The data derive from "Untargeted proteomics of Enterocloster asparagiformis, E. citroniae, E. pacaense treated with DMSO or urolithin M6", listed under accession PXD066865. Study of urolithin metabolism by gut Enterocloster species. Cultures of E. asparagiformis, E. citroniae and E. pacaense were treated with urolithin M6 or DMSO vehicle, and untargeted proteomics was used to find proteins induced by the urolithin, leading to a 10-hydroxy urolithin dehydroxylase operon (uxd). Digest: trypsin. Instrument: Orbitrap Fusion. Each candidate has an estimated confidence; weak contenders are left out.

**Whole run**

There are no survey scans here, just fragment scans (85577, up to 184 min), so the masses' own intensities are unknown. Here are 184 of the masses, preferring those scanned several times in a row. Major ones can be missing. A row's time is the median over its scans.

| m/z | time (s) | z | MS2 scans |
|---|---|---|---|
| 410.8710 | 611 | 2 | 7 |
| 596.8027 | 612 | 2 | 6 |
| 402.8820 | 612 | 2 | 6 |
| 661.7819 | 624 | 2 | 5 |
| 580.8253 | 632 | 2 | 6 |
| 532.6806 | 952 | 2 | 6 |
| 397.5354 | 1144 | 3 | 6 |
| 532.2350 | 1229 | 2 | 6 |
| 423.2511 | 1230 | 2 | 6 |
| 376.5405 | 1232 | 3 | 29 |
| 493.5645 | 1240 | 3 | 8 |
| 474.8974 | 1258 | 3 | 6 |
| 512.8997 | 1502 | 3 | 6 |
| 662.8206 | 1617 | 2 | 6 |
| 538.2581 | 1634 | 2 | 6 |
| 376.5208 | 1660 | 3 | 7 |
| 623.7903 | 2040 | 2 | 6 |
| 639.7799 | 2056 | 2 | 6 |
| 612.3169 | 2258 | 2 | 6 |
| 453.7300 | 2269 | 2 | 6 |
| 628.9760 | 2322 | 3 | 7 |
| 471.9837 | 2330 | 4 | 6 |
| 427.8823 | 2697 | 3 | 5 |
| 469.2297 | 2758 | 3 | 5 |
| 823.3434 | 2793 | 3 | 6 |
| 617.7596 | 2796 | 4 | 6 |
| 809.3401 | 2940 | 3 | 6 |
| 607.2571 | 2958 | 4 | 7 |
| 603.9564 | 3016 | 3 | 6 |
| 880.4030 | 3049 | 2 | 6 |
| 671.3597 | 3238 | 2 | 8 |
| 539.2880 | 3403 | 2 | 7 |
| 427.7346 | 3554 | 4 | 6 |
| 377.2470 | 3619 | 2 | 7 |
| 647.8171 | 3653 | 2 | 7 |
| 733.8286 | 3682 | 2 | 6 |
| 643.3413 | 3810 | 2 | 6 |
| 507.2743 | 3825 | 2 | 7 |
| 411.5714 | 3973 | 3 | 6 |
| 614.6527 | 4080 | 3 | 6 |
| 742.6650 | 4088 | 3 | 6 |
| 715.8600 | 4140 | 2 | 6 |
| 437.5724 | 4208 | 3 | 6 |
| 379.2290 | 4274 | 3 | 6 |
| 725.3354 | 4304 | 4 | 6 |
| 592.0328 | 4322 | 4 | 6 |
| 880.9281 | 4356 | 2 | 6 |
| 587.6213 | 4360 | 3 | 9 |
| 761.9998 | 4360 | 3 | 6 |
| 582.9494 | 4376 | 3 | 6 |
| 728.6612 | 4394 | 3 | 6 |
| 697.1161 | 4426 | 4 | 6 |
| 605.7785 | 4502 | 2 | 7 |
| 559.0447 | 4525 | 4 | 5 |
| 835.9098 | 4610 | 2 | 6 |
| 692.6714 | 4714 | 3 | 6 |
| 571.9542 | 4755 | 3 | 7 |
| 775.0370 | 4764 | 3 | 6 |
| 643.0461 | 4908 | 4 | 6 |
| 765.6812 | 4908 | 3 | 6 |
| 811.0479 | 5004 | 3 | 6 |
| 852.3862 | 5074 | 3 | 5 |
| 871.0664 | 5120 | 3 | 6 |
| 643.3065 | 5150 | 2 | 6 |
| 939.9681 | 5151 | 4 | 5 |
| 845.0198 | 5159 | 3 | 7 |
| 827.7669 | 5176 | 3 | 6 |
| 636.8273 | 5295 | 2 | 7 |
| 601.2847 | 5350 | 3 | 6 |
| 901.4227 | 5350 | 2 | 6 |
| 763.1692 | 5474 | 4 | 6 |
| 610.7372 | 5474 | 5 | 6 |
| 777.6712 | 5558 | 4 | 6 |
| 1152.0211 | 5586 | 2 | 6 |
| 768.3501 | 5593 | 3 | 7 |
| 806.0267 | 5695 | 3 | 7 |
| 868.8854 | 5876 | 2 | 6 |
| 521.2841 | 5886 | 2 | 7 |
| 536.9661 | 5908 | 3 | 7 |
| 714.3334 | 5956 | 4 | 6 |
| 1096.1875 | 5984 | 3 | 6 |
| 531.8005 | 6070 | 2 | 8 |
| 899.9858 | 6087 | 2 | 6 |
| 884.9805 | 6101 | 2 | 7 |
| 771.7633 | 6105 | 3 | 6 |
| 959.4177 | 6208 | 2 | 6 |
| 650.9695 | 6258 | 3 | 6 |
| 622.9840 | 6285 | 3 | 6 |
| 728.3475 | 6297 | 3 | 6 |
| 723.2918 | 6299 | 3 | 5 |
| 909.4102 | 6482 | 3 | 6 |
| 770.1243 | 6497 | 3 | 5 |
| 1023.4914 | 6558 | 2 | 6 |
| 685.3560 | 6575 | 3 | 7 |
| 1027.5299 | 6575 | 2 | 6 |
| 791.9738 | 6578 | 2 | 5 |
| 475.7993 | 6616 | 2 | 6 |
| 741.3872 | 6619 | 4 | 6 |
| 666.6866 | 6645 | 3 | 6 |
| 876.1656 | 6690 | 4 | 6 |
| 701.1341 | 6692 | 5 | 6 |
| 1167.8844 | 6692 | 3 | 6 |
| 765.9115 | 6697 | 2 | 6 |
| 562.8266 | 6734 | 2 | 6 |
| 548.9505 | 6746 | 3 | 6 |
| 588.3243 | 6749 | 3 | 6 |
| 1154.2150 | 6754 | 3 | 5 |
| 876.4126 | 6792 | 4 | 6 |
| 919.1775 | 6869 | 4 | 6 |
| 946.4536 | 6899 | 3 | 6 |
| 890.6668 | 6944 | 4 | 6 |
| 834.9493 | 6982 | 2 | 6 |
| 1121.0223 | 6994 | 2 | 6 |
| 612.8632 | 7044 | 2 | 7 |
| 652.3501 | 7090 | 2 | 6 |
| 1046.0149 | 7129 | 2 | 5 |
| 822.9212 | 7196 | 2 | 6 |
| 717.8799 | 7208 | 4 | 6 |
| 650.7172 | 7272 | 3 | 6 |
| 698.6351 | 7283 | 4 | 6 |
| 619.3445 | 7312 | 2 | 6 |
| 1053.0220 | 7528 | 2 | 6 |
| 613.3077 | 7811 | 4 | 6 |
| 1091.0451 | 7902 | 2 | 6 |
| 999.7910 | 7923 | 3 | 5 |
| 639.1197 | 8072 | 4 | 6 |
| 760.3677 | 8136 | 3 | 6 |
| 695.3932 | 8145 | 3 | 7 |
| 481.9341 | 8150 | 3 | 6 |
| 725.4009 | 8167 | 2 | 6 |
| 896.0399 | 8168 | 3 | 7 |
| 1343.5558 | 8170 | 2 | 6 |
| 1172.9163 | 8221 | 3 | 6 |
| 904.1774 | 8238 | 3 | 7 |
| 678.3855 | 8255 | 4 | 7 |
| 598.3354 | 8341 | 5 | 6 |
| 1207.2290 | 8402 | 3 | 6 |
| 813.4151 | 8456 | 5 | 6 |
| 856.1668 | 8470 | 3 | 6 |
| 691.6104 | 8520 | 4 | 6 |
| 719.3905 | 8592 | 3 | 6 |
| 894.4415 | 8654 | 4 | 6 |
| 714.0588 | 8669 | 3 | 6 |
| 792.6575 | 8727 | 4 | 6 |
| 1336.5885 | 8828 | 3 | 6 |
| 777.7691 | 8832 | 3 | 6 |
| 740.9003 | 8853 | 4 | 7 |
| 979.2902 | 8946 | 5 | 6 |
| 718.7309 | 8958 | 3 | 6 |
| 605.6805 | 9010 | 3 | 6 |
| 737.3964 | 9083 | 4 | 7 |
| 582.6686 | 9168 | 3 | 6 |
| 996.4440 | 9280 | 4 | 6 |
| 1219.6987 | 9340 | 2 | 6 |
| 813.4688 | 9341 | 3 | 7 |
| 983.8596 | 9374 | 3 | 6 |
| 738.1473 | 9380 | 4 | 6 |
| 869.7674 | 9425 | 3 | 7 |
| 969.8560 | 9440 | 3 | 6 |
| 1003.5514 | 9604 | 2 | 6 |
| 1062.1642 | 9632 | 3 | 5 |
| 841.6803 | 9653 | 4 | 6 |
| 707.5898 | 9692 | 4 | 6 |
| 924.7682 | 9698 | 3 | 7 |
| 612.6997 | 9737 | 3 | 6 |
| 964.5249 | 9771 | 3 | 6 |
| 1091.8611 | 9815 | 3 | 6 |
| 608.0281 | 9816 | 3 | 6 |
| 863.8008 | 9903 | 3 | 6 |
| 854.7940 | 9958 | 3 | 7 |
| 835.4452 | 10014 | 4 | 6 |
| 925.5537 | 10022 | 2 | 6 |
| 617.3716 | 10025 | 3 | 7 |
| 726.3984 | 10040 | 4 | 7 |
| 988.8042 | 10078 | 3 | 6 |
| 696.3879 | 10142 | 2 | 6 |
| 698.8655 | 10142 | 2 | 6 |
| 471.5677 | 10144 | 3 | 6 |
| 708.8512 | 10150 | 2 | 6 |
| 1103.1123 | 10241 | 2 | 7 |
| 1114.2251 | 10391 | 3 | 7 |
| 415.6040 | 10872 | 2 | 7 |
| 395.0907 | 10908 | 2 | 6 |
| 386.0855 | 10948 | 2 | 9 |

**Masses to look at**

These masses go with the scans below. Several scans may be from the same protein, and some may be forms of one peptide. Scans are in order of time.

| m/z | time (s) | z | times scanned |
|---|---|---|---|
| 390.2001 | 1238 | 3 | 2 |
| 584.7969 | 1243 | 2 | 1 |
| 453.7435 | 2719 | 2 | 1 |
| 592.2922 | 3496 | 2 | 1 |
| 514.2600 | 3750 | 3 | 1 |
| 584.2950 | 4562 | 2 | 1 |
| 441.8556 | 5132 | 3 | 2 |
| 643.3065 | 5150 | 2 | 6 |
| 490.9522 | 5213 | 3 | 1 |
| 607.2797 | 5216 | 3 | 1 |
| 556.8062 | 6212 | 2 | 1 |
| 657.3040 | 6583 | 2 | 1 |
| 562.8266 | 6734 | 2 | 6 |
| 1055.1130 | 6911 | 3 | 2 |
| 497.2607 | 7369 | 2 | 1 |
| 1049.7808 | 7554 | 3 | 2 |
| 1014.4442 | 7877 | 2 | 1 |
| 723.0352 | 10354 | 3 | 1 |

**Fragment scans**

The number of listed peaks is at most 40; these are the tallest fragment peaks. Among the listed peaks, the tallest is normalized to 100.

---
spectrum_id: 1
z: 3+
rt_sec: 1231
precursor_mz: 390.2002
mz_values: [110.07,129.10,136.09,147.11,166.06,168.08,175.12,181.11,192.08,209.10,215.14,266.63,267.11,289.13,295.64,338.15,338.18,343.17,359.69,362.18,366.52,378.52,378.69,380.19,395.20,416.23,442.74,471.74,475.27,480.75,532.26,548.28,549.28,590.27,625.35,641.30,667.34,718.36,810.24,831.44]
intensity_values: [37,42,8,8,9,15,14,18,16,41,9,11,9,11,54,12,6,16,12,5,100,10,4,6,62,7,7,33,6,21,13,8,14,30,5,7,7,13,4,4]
Peptide: AHEIK(+58.01)HGYR [0.70]
Source protein: Tryptophanase (ABID13_005285, A0A3E2VBV3, Enterocloster citroniae), if the peptide is right
Peaks accounted for: Imm-H = 110.07 | y1 = 175.12 | a2 = 181.11 | b2 = 209.10 | y4(2+) = 266.63 | HE internal = 267.11 | b3 = 338.15 | y2 = 338.18 | y5(2+) = 359.69 | HEI-H2O internal = 362.18 | y8(3+) = 366.52 | b6-H2O(2+) = 378.69 | HEI internal = 380.19 | y3 = 395.20 | y6(2+) = 416.23 | y7-H2O(2+) = 471.74 | y7(2+) = 480.75 | y4 = 532.26 | y8(2+) = 549.28 | y5 = 718.36 | y6 = 831.44

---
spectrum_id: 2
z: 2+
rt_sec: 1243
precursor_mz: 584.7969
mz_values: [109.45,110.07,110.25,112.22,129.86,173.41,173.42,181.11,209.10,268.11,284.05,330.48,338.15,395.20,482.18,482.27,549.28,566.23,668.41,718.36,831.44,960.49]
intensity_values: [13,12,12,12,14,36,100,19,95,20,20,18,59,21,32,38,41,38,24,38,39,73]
Peptide: AHEIK(+58.01)HGYR [0.75]
Source protein: Tryptophanase (ABID13_005285, A0A3E2VBV3, Enterocloster citroniae), if the peptide is right
Peaks accounted for: Imm-H = 110.07 | a2 = 181.11 | b2 = 209.10 | b3 = 338.15 | y3 = 395.20 | y8(2+) = 549.28 | y5 = 718.36 | y6 = 831.44 | y7 = 960.49

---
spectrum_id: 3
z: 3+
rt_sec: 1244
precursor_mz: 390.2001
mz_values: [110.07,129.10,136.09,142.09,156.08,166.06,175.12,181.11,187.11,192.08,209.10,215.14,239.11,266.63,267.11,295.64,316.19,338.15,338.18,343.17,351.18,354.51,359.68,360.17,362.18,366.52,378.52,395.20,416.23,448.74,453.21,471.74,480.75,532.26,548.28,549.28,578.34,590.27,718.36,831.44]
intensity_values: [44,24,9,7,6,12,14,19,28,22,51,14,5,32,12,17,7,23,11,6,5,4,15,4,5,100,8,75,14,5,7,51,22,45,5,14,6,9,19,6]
Peptide: AHEIK(+58.01)HGYR [0.75]
Source protein: Tryptophanase (ABID13_005285, A0A3E2VBV3, Enterocloster citroniae), if the peptide is right
Peaks accounted for: Imm-H = 110.07 | y1 = 175.12 | a2 = 181.11 | b2 = 209.10 | HE-CO internal = 239.11 | y4(2+) = 266.63 | HE internal = 267.11 | b3 = 338.15 | y2 = 338.18 | y5(2+) = 359.68 | y8(3+) = 366.52 | y3 = 395.20 | y6(2+) = 416.23 | y7-H2O(2+) = 471.74 | y7(2+) = 480.75 | y4 = 532.26 | y8(2+) = 549.28 | y5 = 718.36 | y6 = 831.44

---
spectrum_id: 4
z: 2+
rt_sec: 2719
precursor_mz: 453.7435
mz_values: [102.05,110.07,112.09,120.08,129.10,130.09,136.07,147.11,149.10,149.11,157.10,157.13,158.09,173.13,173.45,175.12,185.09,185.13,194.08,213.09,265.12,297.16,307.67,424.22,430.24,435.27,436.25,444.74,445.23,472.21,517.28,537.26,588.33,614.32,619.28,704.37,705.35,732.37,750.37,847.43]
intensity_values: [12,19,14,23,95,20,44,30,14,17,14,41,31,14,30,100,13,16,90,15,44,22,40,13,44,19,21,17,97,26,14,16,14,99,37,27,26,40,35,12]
Peptide: RGEEFLR [0.50]
Source protein: DNA-binding transcriptional LysR family regulator (ABID13_000495, A0A3E2VJ61, Enterocloster citroniae), if the peptide is right
Peaks accounted for: Imm-E = 102.05 | Imm-R-NH3 = 112.09 | Imm-F = 120.08 | y1-NH3 = 158.09 | y1 = 175.12 | y3 = 435.27 | precursor-H2O(2+) = 444.74 | precursor-NH3(2+) = 445.23 | b4 = 472.21 | b5 = 619.28 | a6 = 704.37 | b6 = 732.37 | y6 = 750.37

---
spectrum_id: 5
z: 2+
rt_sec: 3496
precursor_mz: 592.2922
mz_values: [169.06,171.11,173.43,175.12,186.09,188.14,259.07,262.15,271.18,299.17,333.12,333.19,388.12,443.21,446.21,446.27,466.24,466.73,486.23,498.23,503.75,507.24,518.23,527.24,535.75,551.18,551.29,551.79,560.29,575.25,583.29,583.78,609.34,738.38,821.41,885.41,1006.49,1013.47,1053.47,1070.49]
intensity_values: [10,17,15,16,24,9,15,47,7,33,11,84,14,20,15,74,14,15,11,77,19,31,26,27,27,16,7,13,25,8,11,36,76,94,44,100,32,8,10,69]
Peptide: IGQM(+15.99)EYLASR [0.99]
Source protein: Tryptophanase (ABID13_005285, A0A3E2VBV3, Enterocloster citroniae)
Peaks accounted for: b2 = 171.11 | y1 = 175.12 | GQ internal = 186.09 | y2 = 262.15 | a3 = 271.18 | b3 = 299.17 | GQM(+15.99) internal = 333.12 | y3 = 333.19 | y7(2+) = 443.21 | b4 = 446.21 | y4 = 446.27 | y8-H2O(2+) = 498.23 | y9-CH4SO(2+) = 503.75 | y8(2+) = 507.24 | y9-NH3(2+) = 527.24 | y9(2+) = 535.75 | precursor-CH4SO(2+) = 560.29 | b5 = 575.25 | precursor-H2O(2+) = 583.29 | precursor-NH3(2+) = 583.78 | y5 = 609.34 | y6 = 738.38 | y7-CH4SO = 821.41 | y7 = 885.41 | y9-CH4SO = 1006.49 | y8 = 1013.47 | y9-NH3 = 1053.47 | y9 = 1070.49

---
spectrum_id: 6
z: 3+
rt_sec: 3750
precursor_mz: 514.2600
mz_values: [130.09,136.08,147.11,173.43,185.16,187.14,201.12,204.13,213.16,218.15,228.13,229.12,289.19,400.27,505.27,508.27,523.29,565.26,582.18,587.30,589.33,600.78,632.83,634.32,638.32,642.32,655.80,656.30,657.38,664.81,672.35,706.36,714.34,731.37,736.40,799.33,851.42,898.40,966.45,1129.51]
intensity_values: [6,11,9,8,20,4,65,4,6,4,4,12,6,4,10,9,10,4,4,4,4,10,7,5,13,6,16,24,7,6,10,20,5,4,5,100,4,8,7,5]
Peptide: IVQAYDDFEQKGK [0.99]
Source protein: PhoH-like protein (CLOSTASPAR_02906, C0D0W9, [Clostridium] asparagiforme)
Peaks accounted for: y1-NH3 = 130.09 | Imm-Y = 136.08 | y1 = 147.11 | a2 = 185.16 | y2 = 204.13 | b2 = 213.16 | y9(2+) = 565.26 | y5 = 589.33 | y10(2+) = 600.78 | y11-H2O(2+) = 655.80 | y11-NH3(2+) = 656.30 | y11(2+) = 664.81 | y12(2+) = 714.34 | y6 = 736.40 | y7 = 851.42 | y8 = 966.45 | y9 = 1129.51

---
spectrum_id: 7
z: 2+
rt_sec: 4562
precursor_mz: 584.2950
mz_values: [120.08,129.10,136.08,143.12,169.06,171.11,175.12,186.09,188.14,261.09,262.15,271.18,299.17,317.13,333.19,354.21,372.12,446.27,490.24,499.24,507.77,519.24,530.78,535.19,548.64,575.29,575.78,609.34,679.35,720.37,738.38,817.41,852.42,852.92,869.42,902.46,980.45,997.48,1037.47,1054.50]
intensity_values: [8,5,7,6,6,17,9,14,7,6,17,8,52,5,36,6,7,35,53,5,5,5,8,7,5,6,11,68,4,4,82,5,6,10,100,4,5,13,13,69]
Against scan 5, the neutral mass is about 15.99 Da lighter. Recurring here: scan 5's b2, b3, y1, y2, y3, y4, y5 and y6. Shifted by that mass, divided by the ion's charge: scan 5's y7 to 869.42, y8 to 997.48, y8(2+) to 499.24, y9 to 1054.50.
Peptide: IGQMEYLASR [0.99]
Source protein: Tryptophanase (ABID13_005285, A0A3E2VBV3, Enterocloster citroniae)
Peaks accounted for: Imm-Y = 136.08 | a2 = 143.12 | b2 = 171.11 | y1 = 175.12 | GQ internal = 186.09 | ME internal = 261.09 | y2 = 262.15 | a3 = 271.18 | b3 = 299.17 | GQM internal = 317.13 | y3 = 333.19 | y4 = 446.27 | y8-H2O(2+) = 490.24 | y8(2+) = 499.24 | y9-NH3(2+) = 519.24 | precursor-H2O(2+) = 575.29 | precursor-NH3(2+) = 575.78 | y5 = 609.34 | y6-H2O = 720.37 | y6 = 738.38 | y7 = 869.42 | y8-NH3 = 980.45 | y8 = 997.48 | y9-NH3 = 1037.47 | y9 = 1054.50

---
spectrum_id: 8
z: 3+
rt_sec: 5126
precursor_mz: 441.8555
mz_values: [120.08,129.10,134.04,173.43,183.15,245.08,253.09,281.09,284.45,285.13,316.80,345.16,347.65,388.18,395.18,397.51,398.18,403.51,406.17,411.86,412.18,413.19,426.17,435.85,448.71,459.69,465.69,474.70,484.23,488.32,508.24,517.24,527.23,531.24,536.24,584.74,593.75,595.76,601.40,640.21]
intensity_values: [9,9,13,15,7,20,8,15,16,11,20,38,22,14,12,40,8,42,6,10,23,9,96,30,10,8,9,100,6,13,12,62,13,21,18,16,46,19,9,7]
Peptide: HFQASLEPIED, carrying a calcium ion in place of two protons (+37.947 Da) at an undetermined site [0.90]
Source protein: Tryptophanase (ABID13_005285, A0A3E2VBV3, Enterocloster citroniae)
Peaks accounted for: Imm-F = 120.08 | y1 = 134.04 | y2-H2O = 245.08 | b2 = 285.13 | b3-H2O = 395.18 | b3 = 413.19 | b7(2+) = 426.17 | precursor-H2O(3+) = 435.85 | b8-H2O(2+) = 465.69 | b8(2+) = 474.70 | b4 = 484.23 | b9(2+) = 531.24 | b10(2+) = 595.76 | y5 = 640.21

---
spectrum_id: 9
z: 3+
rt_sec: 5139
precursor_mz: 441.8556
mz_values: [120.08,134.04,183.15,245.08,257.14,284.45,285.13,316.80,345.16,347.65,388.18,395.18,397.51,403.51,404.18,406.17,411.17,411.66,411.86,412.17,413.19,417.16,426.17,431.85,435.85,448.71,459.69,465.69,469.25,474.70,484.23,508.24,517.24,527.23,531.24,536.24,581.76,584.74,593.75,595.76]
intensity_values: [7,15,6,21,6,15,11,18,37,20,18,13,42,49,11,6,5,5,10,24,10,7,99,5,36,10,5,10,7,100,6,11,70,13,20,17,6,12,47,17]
Same precursor as scan 8 and at about the same time. Shared peaks include that scan's b2, b3, b4, b7(2+), b8(2+), b9(2+), b10(2+) and y1.
Peptide: HFQASLEPIED with a calcium ion in place of two protons (+37.947 Da) (unlocalised) [0.90]
Source protein: Tryptophanase (ABID13_005285, A0A3E2VBV3, Enterocloster citroniae)
Peaks accounted for: Imm-F = 120.08 | y1 = 134.04 | y2-H2O = 245.08 | a2 = 257.14 | b2 = 285.13 | b3-H2O = 395.18 | b3 = 413.19 | b7-H2O(2+) = 417.16 | b7(2+) = 426.17 | precursor-H2O(3+) = 435.85 | b8-H2O(2+) = 465.69 | b8(2+) = 474.70 | b4 = 484.23 | b9(2+) = 531.24 | b10(2+) = 595.76

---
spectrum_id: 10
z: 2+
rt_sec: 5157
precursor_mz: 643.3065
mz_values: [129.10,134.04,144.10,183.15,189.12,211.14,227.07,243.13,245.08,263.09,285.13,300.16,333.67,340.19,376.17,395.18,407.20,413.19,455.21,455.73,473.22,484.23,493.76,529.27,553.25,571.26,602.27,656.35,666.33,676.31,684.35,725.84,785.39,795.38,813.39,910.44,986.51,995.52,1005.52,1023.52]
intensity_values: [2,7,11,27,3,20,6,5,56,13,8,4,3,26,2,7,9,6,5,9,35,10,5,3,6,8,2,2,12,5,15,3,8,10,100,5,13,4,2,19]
Compared with scan 8, the neutral mass is about 37.95 Da lighter. Recurring here: that scan's b2, b3, b4 and y1. Shifted by that mass, divided by the ion's charge: scan 8's b7(2+) to 407.20, b8(2+) to 455.73, y5 to 602.27.
Peptide: HFQASLEPIED [0.99]
Source protein: Tryptophanase (ABID13_005285, A0A3E2VBV3, Enterocloster citroniae)
Peaks accounted for: y1 = 134.04 | PI-CO internal = 183.15 | PI internal = 211.14 | LE internal = 243.13 | y2-H2O = 245.08 | y2 = 263.09 | b2 = 285.13 | b6-H2O(2+) = 333.67 | LEP internal = 340.19 | y3 = 376.17 | b3-H2O = 395.18 | b7(2+) = 407.20 | b3 = 413.19 | y4-H2O = 455.21 | b8(2+) = 455.73 | y4 = 473.22 | b4 = 484.23 | b5-H2O = 553.25 | b5 = 571.26 | y5 = 602.27 | a6 = 656.35 | b6-H2O = 666.33 | b6 = 684.35 | a7 = 785.39 | b7-H2O = 795.38 | b7 = 813.39 | b8 = 910.44 | b9-H2O = 1005.52 | b9 = 1023.52

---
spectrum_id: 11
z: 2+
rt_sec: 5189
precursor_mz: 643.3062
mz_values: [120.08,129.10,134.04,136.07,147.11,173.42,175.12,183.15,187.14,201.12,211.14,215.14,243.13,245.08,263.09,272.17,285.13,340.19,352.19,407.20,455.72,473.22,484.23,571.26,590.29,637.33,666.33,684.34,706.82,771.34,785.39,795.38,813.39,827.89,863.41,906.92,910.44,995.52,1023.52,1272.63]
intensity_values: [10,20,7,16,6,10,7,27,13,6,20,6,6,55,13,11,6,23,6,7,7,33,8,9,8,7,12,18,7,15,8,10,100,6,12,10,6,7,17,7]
Same precursor as scan 10. The peaks in common include that scan's b7, b7(2+), b8, b8(2+), b9, y1, y2 and y4.
Peptide: HFQASLEPIED [0.99]
Source protein: Tryptophanase (ABID13_005285, A0A3E2VBV3, Enterocloster citroniae)
Peaks accounted for: Imm-F = 120.08 | y1 = 134.04 | PI-CO internal = 183.15 | SL internal = 201.12 | PI internal = 211.14 | LE-CO internal = 215.14 | LE internal = 243.13 | y2-H2O = 245.08 | y2 = 263.09 | b2 = 285.13 | LEP internal = 340.19 | b7(2+) = 407.20 | b8(2+) = 455.72 | y4 = 473.22 | b4 = 484.23 | b5 = 571.26 | b6-H2O = 666.33 | b6 = 684.34 | a7 = 785.39 | b7-H2O = 795.38 | b7 = 813.39 | b8 = 910.44 | a9 = 995.52 | b9 = 1023.52

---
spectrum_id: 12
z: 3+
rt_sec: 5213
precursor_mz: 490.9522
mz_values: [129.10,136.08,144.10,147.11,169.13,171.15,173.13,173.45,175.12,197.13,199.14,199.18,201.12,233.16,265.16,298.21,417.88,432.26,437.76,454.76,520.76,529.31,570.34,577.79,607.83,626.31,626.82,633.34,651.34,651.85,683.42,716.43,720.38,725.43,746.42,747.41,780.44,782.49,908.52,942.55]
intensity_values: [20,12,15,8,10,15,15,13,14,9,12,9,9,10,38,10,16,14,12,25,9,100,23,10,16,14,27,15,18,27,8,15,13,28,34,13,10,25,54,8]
Peptide: VKGYANLPVPGLSR [0.90]
Source protein: Branched-chain amino acid ABC transporter, permease protein (CLOSTASPAR_02181, C0CYV4, [Clostridium] asparagiforme)
Peaks accounted for: Imm-Y = 136.08 | y1 = 175.12 | y5(2+) = 265.16 | y4 = 432.26 | y5 = 529.31 | b6 = 633.34 | y7 = 725.43 | b7 = 746.42 | b9 = 942.55

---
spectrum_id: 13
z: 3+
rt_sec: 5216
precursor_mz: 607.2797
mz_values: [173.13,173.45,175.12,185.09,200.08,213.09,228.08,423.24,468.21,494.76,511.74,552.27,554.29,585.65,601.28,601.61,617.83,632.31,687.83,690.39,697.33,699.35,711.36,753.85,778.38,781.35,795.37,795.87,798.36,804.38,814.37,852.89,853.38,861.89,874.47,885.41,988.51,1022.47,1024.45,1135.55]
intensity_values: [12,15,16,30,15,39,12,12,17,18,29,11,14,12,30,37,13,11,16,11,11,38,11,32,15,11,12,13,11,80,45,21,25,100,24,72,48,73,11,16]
Peptide: PDTNEQLHADFEFTR [0.99]
Source protein: Tryptophanase (ABID13_005285, A0A3E2VBV3, Enterocloster citroniae)
Peaks accounted for: y1 = 175.12 | a2 = 185.09 | b2 = 213.09 | y3 = 423.24 | b8(2+) = 468.21 | y8(2+) = 511.74 | precursor-H2O(3+) = 601.28 | precursor-H2O(3+) 13C = 601.61 | y10(2+) = 632.31 | y11-H2O(2+) = 687.83 | y5 = 699.35 | y12(2+) = 753.85 | y13-H2O(2+) = 795.37 | y13-NH3(2+) = 795.87 | b7 = 798.36 | y13(2+) = 804.38 | y6 = 814.37 | y14-H2O(2+) = 852.89 | y14-NH3(2+) = 853.38 | y14(2+) = 861.89 | y7 = 885.41 | y8 = 1022.47 | y9 = 1135.55

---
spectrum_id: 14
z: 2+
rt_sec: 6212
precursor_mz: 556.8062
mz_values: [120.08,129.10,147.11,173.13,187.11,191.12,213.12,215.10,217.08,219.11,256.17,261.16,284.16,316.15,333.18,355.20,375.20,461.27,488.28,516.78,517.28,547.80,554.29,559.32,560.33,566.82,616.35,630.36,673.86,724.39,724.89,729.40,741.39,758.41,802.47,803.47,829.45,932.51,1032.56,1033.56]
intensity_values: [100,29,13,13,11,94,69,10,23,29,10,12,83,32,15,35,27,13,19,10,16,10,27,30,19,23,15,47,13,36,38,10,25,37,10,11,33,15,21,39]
Peptide: none found

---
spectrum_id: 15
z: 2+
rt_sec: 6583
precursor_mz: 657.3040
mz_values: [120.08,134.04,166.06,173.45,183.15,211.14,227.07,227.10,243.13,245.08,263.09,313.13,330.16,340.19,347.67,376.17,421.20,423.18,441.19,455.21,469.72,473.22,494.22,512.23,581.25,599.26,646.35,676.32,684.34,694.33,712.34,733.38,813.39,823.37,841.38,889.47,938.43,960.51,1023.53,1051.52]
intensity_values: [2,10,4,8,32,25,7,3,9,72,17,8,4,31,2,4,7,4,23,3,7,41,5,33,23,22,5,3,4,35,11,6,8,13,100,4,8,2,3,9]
Against scan 10, this peptide measures about 27.99 Da heavier. Shared peaks include that scan's y1, y2, y3 and y4. Moved by the same mass: scan 10's b2 to 313.13, b3 to 441.19, b4 to 512.23, b5 to 599.26, b6 to 712.34.
Peptide: (+27.99)-HFQASLEPIED [0.85]
Source protein: Tryptophanase (ABID13_005285, A0A3E2VBV3, Enterocloster citroniae)
Peaks accounted for: Imm-F = 120.08 | y1 = 134.04 | b1 = 166.06 | PI-CO internal = 183.15 | PI internal = 211.14 | EP internal = 227.10 | LE internal = 243.13 | y2-H2O = 245.08 | y2 = 263.09 | b2 = 313.13 | LEP internal = 340.19 | b6-H2O(2+) = 347.67 | y3 = 376.17 | b7(2+) = 421.20 | b3-H2O = 423.18 | b3 = 441.19 | y4-H2O = 455.21 | b8(2+) = 469.72 | y4 = 473.22 | b4-H2O = 494.22 | b4 = 512.23 | b5-H2O = 581.25 | b5 = 599.26 | a6 = 684.34 | b6-H2O = 694.33 | b6 = 712.34 | a7 = 813.39 | b7-H2O = 823.37 | b7 = 841.38 | b8 = 938.43 | a9 = 1023.53 | b9 = 1051.52

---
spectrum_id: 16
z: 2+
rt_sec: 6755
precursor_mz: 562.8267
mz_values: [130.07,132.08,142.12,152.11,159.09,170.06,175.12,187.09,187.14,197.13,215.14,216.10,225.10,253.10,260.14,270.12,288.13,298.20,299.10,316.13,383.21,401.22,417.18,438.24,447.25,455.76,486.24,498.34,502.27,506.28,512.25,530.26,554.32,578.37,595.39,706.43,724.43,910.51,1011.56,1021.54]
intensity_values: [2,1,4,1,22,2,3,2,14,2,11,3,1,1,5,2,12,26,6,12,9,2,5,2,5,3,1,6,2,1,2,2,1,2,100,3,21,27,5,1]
Peptide: ITWEPPILR [0.99]
Source protein: Tryptophanase (ABID13_005285, A0A3E2VBV3, Enterocloster citroniae)
Peaks accounted for: Imm-W = 159.09 | y1 = 175.12 | a2 = 187.14 | b2-H2O = 197.13 | b2 = 215.14 | TW-CO internal = 260.14 | TW-H2O internal = 270.12 | TW internal = 288.13 | y5(2+) = 298.20 | WE internal = 316.13 | b3-H2O = 383.21 | b3 = 401.22 | TWE internal = 417.18 | y7-NH3(2+) = 447.25 | y7(2+) = 455.76 | y4 = 498.34 | a4 = 502.27 | y8(2+) = 506.28 | b4-H2O = 512.25 | b4 = 530.26 | y5-NH3 = 578.37 | y5 = 595.39 | y6-H2O = 706.43 | y6 = 724.43 | y7 = 910.51 | y8 = 1011.56

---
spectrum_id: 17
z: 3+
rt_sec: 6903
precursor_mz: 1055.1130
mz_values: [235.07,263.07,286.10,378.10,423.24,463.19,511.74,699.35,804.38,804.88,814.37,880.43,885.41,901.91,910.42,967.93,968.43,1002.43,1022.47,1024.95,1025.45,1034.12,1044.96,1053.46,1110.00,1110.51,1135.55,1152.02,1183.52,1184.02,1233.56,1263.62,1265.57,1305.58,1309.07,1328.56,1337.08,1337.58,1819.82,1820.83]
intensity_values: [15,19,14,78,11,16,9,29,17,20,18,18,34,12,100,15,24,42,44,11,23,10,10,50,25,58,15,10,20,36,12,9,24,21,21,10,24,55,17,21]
Relative to scan 13, the neutral mass is about 1343.50 Da heavier. The peaks in common include scan 13's y3, y5, y6, y7, y8, y8(2+), y9 and y13(2+).
Peptide: TC[+58.0055]DIGSYM[+15.9949]LGNDPDTNEQLHADFEFTR [0.90]
Source protein: Tryptophanase (ABID13_005285, A0A3E2VBV3, Enterocloster citroniae)
Peaks accounted for: a2 = 235.07 | b2 = 263.07 | b3 = 378.10 | y3 = 423.24 | y8(2+) = 511.74 | y5 = 699.35 | y13(2+) = 804.38 | y13(2+) 13C = 804.88 | y6 = 814.37 | y7 = 885.41 | y15-NH3(2+) = 901.91 | y15(2+) = 910.42 | y16(2+) = 967.93 | y16(2+) 13C = 968.43 | y8 = 1022.47 | y17(2+) = 1024.95 | y17(2+) 13C = 1025.45 | y18-NH3(2+) = 1044.96 | y18(2+) = 1053.46 | y19(2+) = 1110.00 | y19(2+) 13C = 1110.51 | y9 = 1135.55 | y20(2+) = 1183.52 | y20(2+) 13C = 1184.02 | y10 = 1263.62 | y23-NH3(2+) = 1328.56 | y23(2+) = 1337.08 | y23(2+) 13C = 1337.58 | y15 = 1819.82 | y15 13C = 1820.83

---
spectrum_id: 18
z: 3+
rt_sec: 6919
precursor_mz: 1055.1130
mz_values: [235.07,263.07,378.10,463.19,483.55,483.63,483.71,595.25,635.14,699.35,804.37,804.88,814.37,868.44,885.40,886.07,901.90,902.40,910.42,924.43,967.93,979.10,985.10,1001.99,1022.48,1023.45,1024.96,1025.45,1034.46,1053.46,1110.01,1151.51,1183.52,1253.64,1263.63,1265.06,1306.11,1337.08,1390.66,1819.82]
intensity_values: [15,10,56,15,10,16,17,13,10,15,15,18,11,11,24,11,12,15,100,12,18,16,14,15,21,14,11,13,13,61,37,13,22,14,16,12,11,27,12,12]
Same precursor as scan 17 and at about the same time. The peaks in common include scan 17's y15, y15(2+), y16(2+), y17(2+), y18(2+), y19(2+), y20(2+) and y23(2+).
Peptide: TC[+58.0055]DIGSYM[+15.9949]LGNDPDTNEQLHADFEFTR [0.90]
Source protein: Tryptophanase (ABID13_005285, A0A3E2VBV3, Enterocloster citroniae)
Peaks accounted for: a2 = 235.07 | b2 = 263.07 | b3 = 378.10 | y5 = 699.35 | y13(2+) = 804.37 | y13(2+) 13C = 804.88 | y6 = 814.37 | y7 = 885.40 | y15-NH3(2+) = 901.90 | y15-NH3(2+) 13C = 902.40 | y15(2+) = 910.42 | y16(2+) = 967.93 | y8 = 1022.48 | y17(2+) = 1024.96 | y18(2+) = 1053.46 | y19(2+) = 1110.01 | y20(2+) = 1183.52 | y10 = 1263.63 | y21(2+) = 1265.06 | y23(2+) = 1337.08 | y15 = 1819.82

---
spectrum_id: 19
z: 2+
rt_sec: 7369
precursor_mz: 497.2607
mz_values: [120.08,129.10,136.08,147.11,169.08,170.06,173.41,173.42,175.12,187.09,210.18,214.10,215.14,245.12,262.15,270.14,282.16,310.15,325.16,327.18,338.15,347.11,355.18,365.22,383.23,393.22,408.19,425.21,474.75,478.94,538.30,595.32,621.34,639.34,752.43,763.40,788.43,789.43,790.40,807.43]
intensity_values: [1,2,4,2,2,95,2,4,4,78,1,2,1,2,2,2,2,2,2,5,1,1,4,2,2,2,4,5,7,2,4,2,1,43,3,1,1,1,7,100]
Peptide: no reliable match

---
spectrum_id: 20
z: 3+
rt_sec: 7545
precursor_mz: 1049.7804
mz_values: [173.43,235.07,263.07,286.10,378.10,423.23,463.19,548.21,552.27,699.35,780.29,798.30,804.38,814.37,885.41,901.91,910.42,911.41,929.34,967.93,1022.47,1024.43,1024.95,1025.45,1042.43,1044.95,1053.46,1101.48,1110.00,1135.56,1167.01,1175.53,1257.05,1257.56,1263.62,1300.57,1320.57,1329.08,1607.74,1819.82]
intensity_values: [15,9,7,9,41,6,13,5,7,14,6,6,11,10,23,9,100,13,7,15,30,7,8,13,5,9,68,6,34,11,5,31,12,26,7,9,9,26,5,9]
Compared with scan 17, the neutral mass is about 16.00 Da lighter. The peaks in common include that scan's y10, y13(2+), y15, y15(2+), y16(2+), y17(2+), y18(2+) and y19(2+). Shifted by that mass, divided by the ion's charge: scan 17's y20(2+) to 1175.53, y23(2+) to 1329.08.
Peptide: TC[+58.0055]DIGSYMLGNDPDTNEQLHADFEFTR [0.90]
Source protein: Tryptophanase (ABID13_005285, A0A3E2VBV3, Enterocloster citroniae)
Peaks accounted for: a2 = 235.07 | b2 = 263.07 | b3 = 378.10 | y3 = 423.23 | b5 = 548.21 | y5 = 699.35 | b7-H2O = 780.29 | b7 = 798.30 | y13(2+) = 804.38 | y6 = 814.37 | y7 = 885.41 | y15-NH3(2+) = 901.91 | y15(2+) = 910.42 | b8 = 929.34 | y16(2+) = 967.93 | y8 = 1022.47 | y17(2+) = 1024.95 | y17(2+) 13C = 1025.45 | b9 = 1042.43 | y18-NH3(2+) = 1044.95 | y18(2+) = 1053.46 | y19-NH3(2+) = 1101.48 | y19(2+) = 1110.00 | y9 = 1135.56 | y20-NH3(2+) = 1167.01 | y20(2+) = 1175.53 | y21(2+) = 1257.05 | y21(2+) 13C = 1257.56 | y10 = 1263.62 | y22(2+) = 1300.57 | y23-NH3(2+) = 1320.57 | y23(2+) = 1329.08 | y13 = 1607.74 | y15 = 1819.82

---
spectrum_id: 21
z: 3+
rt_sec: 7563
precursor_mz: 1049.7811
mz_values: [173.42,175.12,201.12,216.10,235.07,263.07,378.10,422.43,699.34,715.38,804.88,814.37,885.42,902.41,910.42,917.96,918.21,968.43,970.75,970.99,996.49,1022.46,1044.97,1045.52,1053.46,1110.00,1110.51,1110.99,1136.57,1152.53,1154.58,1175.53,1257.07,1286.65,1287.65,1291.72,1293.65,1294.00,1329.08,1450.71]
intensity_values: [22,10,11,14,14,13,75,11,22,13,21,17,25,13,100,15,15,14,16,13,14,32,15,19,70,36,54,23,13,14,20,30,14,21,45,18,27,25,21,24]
The same precursor as scan 20 and at about the same time. Recurring here: that scan's y7, y8, y15(2+), y18(2+), y19(2+), y20(2+), y21(2+) and y23(2+).
Peptide: TC[+58.0055]DIGSYMLGNDPDTNEQLHADFEFTR [0.90]
Source protein: Tryptophanase (ABID13_005285, A0A3E2VBV3, Enterocloster citroniae)
Peaks accounted for: y1 = 175.12 | TN internal = 216.10 | a2 = 235.07 | b2 = 263.07 | b3 = 378.10 | y5 = 699.34 | y6 = 814.37 | y7 = 885.42 | y15(2+) = 910.42 | y8 = 1022.46 | y18(2+) = 1053.46 | y19(2+) = 1110.00 | y19(2+) 13C = 1110.51 | y20(2+) = 1175.53 | y21(2+) = 1257.07 | y23(2+) = 1329.08

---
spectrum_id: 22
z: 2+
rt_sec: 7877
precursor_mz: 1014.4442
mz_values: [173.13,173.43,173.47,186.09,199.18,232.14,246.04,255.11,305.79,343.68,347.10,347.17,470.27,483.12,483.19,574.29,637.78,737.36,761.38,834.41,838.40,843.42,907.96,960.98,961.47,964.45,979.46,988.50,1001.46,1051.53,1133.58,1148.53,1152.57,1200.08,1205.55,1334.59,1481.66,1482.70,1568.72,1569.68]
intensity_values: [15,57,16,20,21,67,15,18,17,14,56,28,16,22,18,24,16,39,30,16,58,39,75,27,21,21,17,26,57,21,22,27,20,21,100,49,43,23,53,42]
Peptide: ANC[+58.0055]ISFEGFYTYGGLN[+0.9840]GR [0.90]
Source protein: Tryptophanase (ABID13_005285, A0A3E2VBV3, Enterocloster citroniae)
Peaks accounted for: b2 = 186.09 | y2 = 232.14 | b3 = 347.10 | y3 = 347.17 | y6 = 574.29 | y7 = 737.36 | y8 = 838.40 | y9 = 1001.46 | y10 = 1148.53 | y11 = 1205.55 | y12 = 1334.59 | y13 = 1481.66

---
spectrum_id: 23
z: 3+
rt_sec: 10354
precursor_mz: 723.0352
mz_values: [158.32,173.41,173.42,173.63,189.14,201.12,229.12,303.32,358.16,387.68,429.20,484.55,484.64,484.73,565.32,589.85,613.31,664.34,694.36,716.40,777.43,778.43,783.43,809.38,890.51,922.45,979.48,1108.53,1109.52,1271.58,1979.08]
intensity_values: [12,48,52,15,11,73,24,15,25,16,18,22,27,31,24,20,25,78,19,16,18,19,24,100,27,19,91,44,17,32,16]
Peptide: DLEALAIGLYEGIDENYLR [0.99]
Source protein: Tryptophanase (ABID13_005285, A0A3E2VBV3, Enterocloster citroniae)
Peaks accounted for: a2 = 201.12 | b2 = 229.12 | b3 = 358.16 | b4 = 429.20 | y4 = 565.32 | b6 = 613.31 | y5 = 694.36 | b8 = 783.43 | y6 = 809.38 | y7 = 922.45 | y8 = 979.48 | y9 = 1108.53 | y10 = 1271.58

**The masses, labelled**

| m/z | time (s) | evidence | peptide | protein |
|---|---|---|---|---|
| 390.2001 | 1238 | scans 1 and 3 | AHEIK(+58.01)HGYR (uncertain) | Tryptophanase (A0A3E2VBV3), if the peptide is right |
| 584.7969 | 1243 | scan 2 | AHEIK(+58.01)HGYR (uncertain) | Tryptophanase (A0A3E2VBV3), if the peptide is right |
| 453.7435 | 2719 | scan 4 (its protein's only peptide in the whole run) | RGEEFLR (uncertain) | DNA-binding transcriptional LysR family regulator (A0A3E2VJ61), if the peptide is right (rests on one peptide) |
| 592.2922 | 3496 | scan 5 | IGQM(+15.99)EYLASR | Tryptophanase (A0A3E2VBV3) |
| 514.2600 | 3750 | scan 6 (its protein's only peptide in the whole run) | IVQAYDDFEQKGK | PhoH-like protein (C0D0W9) (rests on one peptide) |
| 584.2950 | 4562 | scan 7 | IGQMEYLASR | Tryptophanase (A0A3E2VBV3) |
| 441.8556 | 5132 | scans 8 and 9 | HFQASLEPIED + a calcium ion in place of two protons (+37.947 Da) (site open) | Tryptophanase (A0A3E2VBV3) |
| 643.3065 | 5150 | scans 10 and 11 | HFQASLEPIED | Tryptophanase (A0A3E2VBV3) |
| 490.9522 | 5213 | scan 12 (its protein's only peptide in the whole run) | VKGYANLPVPGLSR | Branched-chain amino acid ABC transporter, permease protein (C0CYV4) (rests on one peptide) |
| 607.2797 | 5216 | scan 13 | PDTNEQLHADFEFTR | Tryptophanase (A0A3E2VBV3) |
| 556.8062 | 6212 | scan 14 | unlabelled | - |
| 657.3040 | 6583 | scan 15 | (+27.99)-HFQASLEPIED | Tryptophanase (A0A3E2VBV3) |
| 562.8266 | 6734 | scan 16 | ITWEPPILR | Tryptophanase (A0A3E2VBV3) |
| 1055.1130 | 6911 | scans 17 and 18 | TC[+58.0055]DIGSYM[+15.9949]LGNDPDTNEQLHADFEFTR | Tryptophanase (A0A3E2VBV3) |
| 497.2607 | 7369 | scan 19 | unlabelled | - |
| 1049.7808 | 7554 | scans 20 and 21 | TC[+58.0055]DIGSYMLGNDPDTNEQLHADFEFTR | Tryptophanase (A0A3E2VBV3) |
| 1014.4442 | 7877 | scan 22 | ANC[+58.0055]ISFEGFYTYGGLN[+0.9840]GR | Tryptophanase (A0A3E2VBV3) |
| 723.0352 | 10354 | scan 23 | DLEALAIGLYEGIDENYLR | Tryptophanase (A0A3E2VBV3) |

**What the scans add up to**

- Scans 5, 7, 8, 9, 10, 11, 13, 15, 16, 17, 18, 20, 21, 22 and 23: 7 peptides of Tryptophanase (ABID13_005285, A0A3E2VBV3, Enterocloster citroniae). These scans cover residues 284-320, 323-332, 382-408 and 444-463 of its 463 residues. Scans 1, 2 and 3 may belong here too.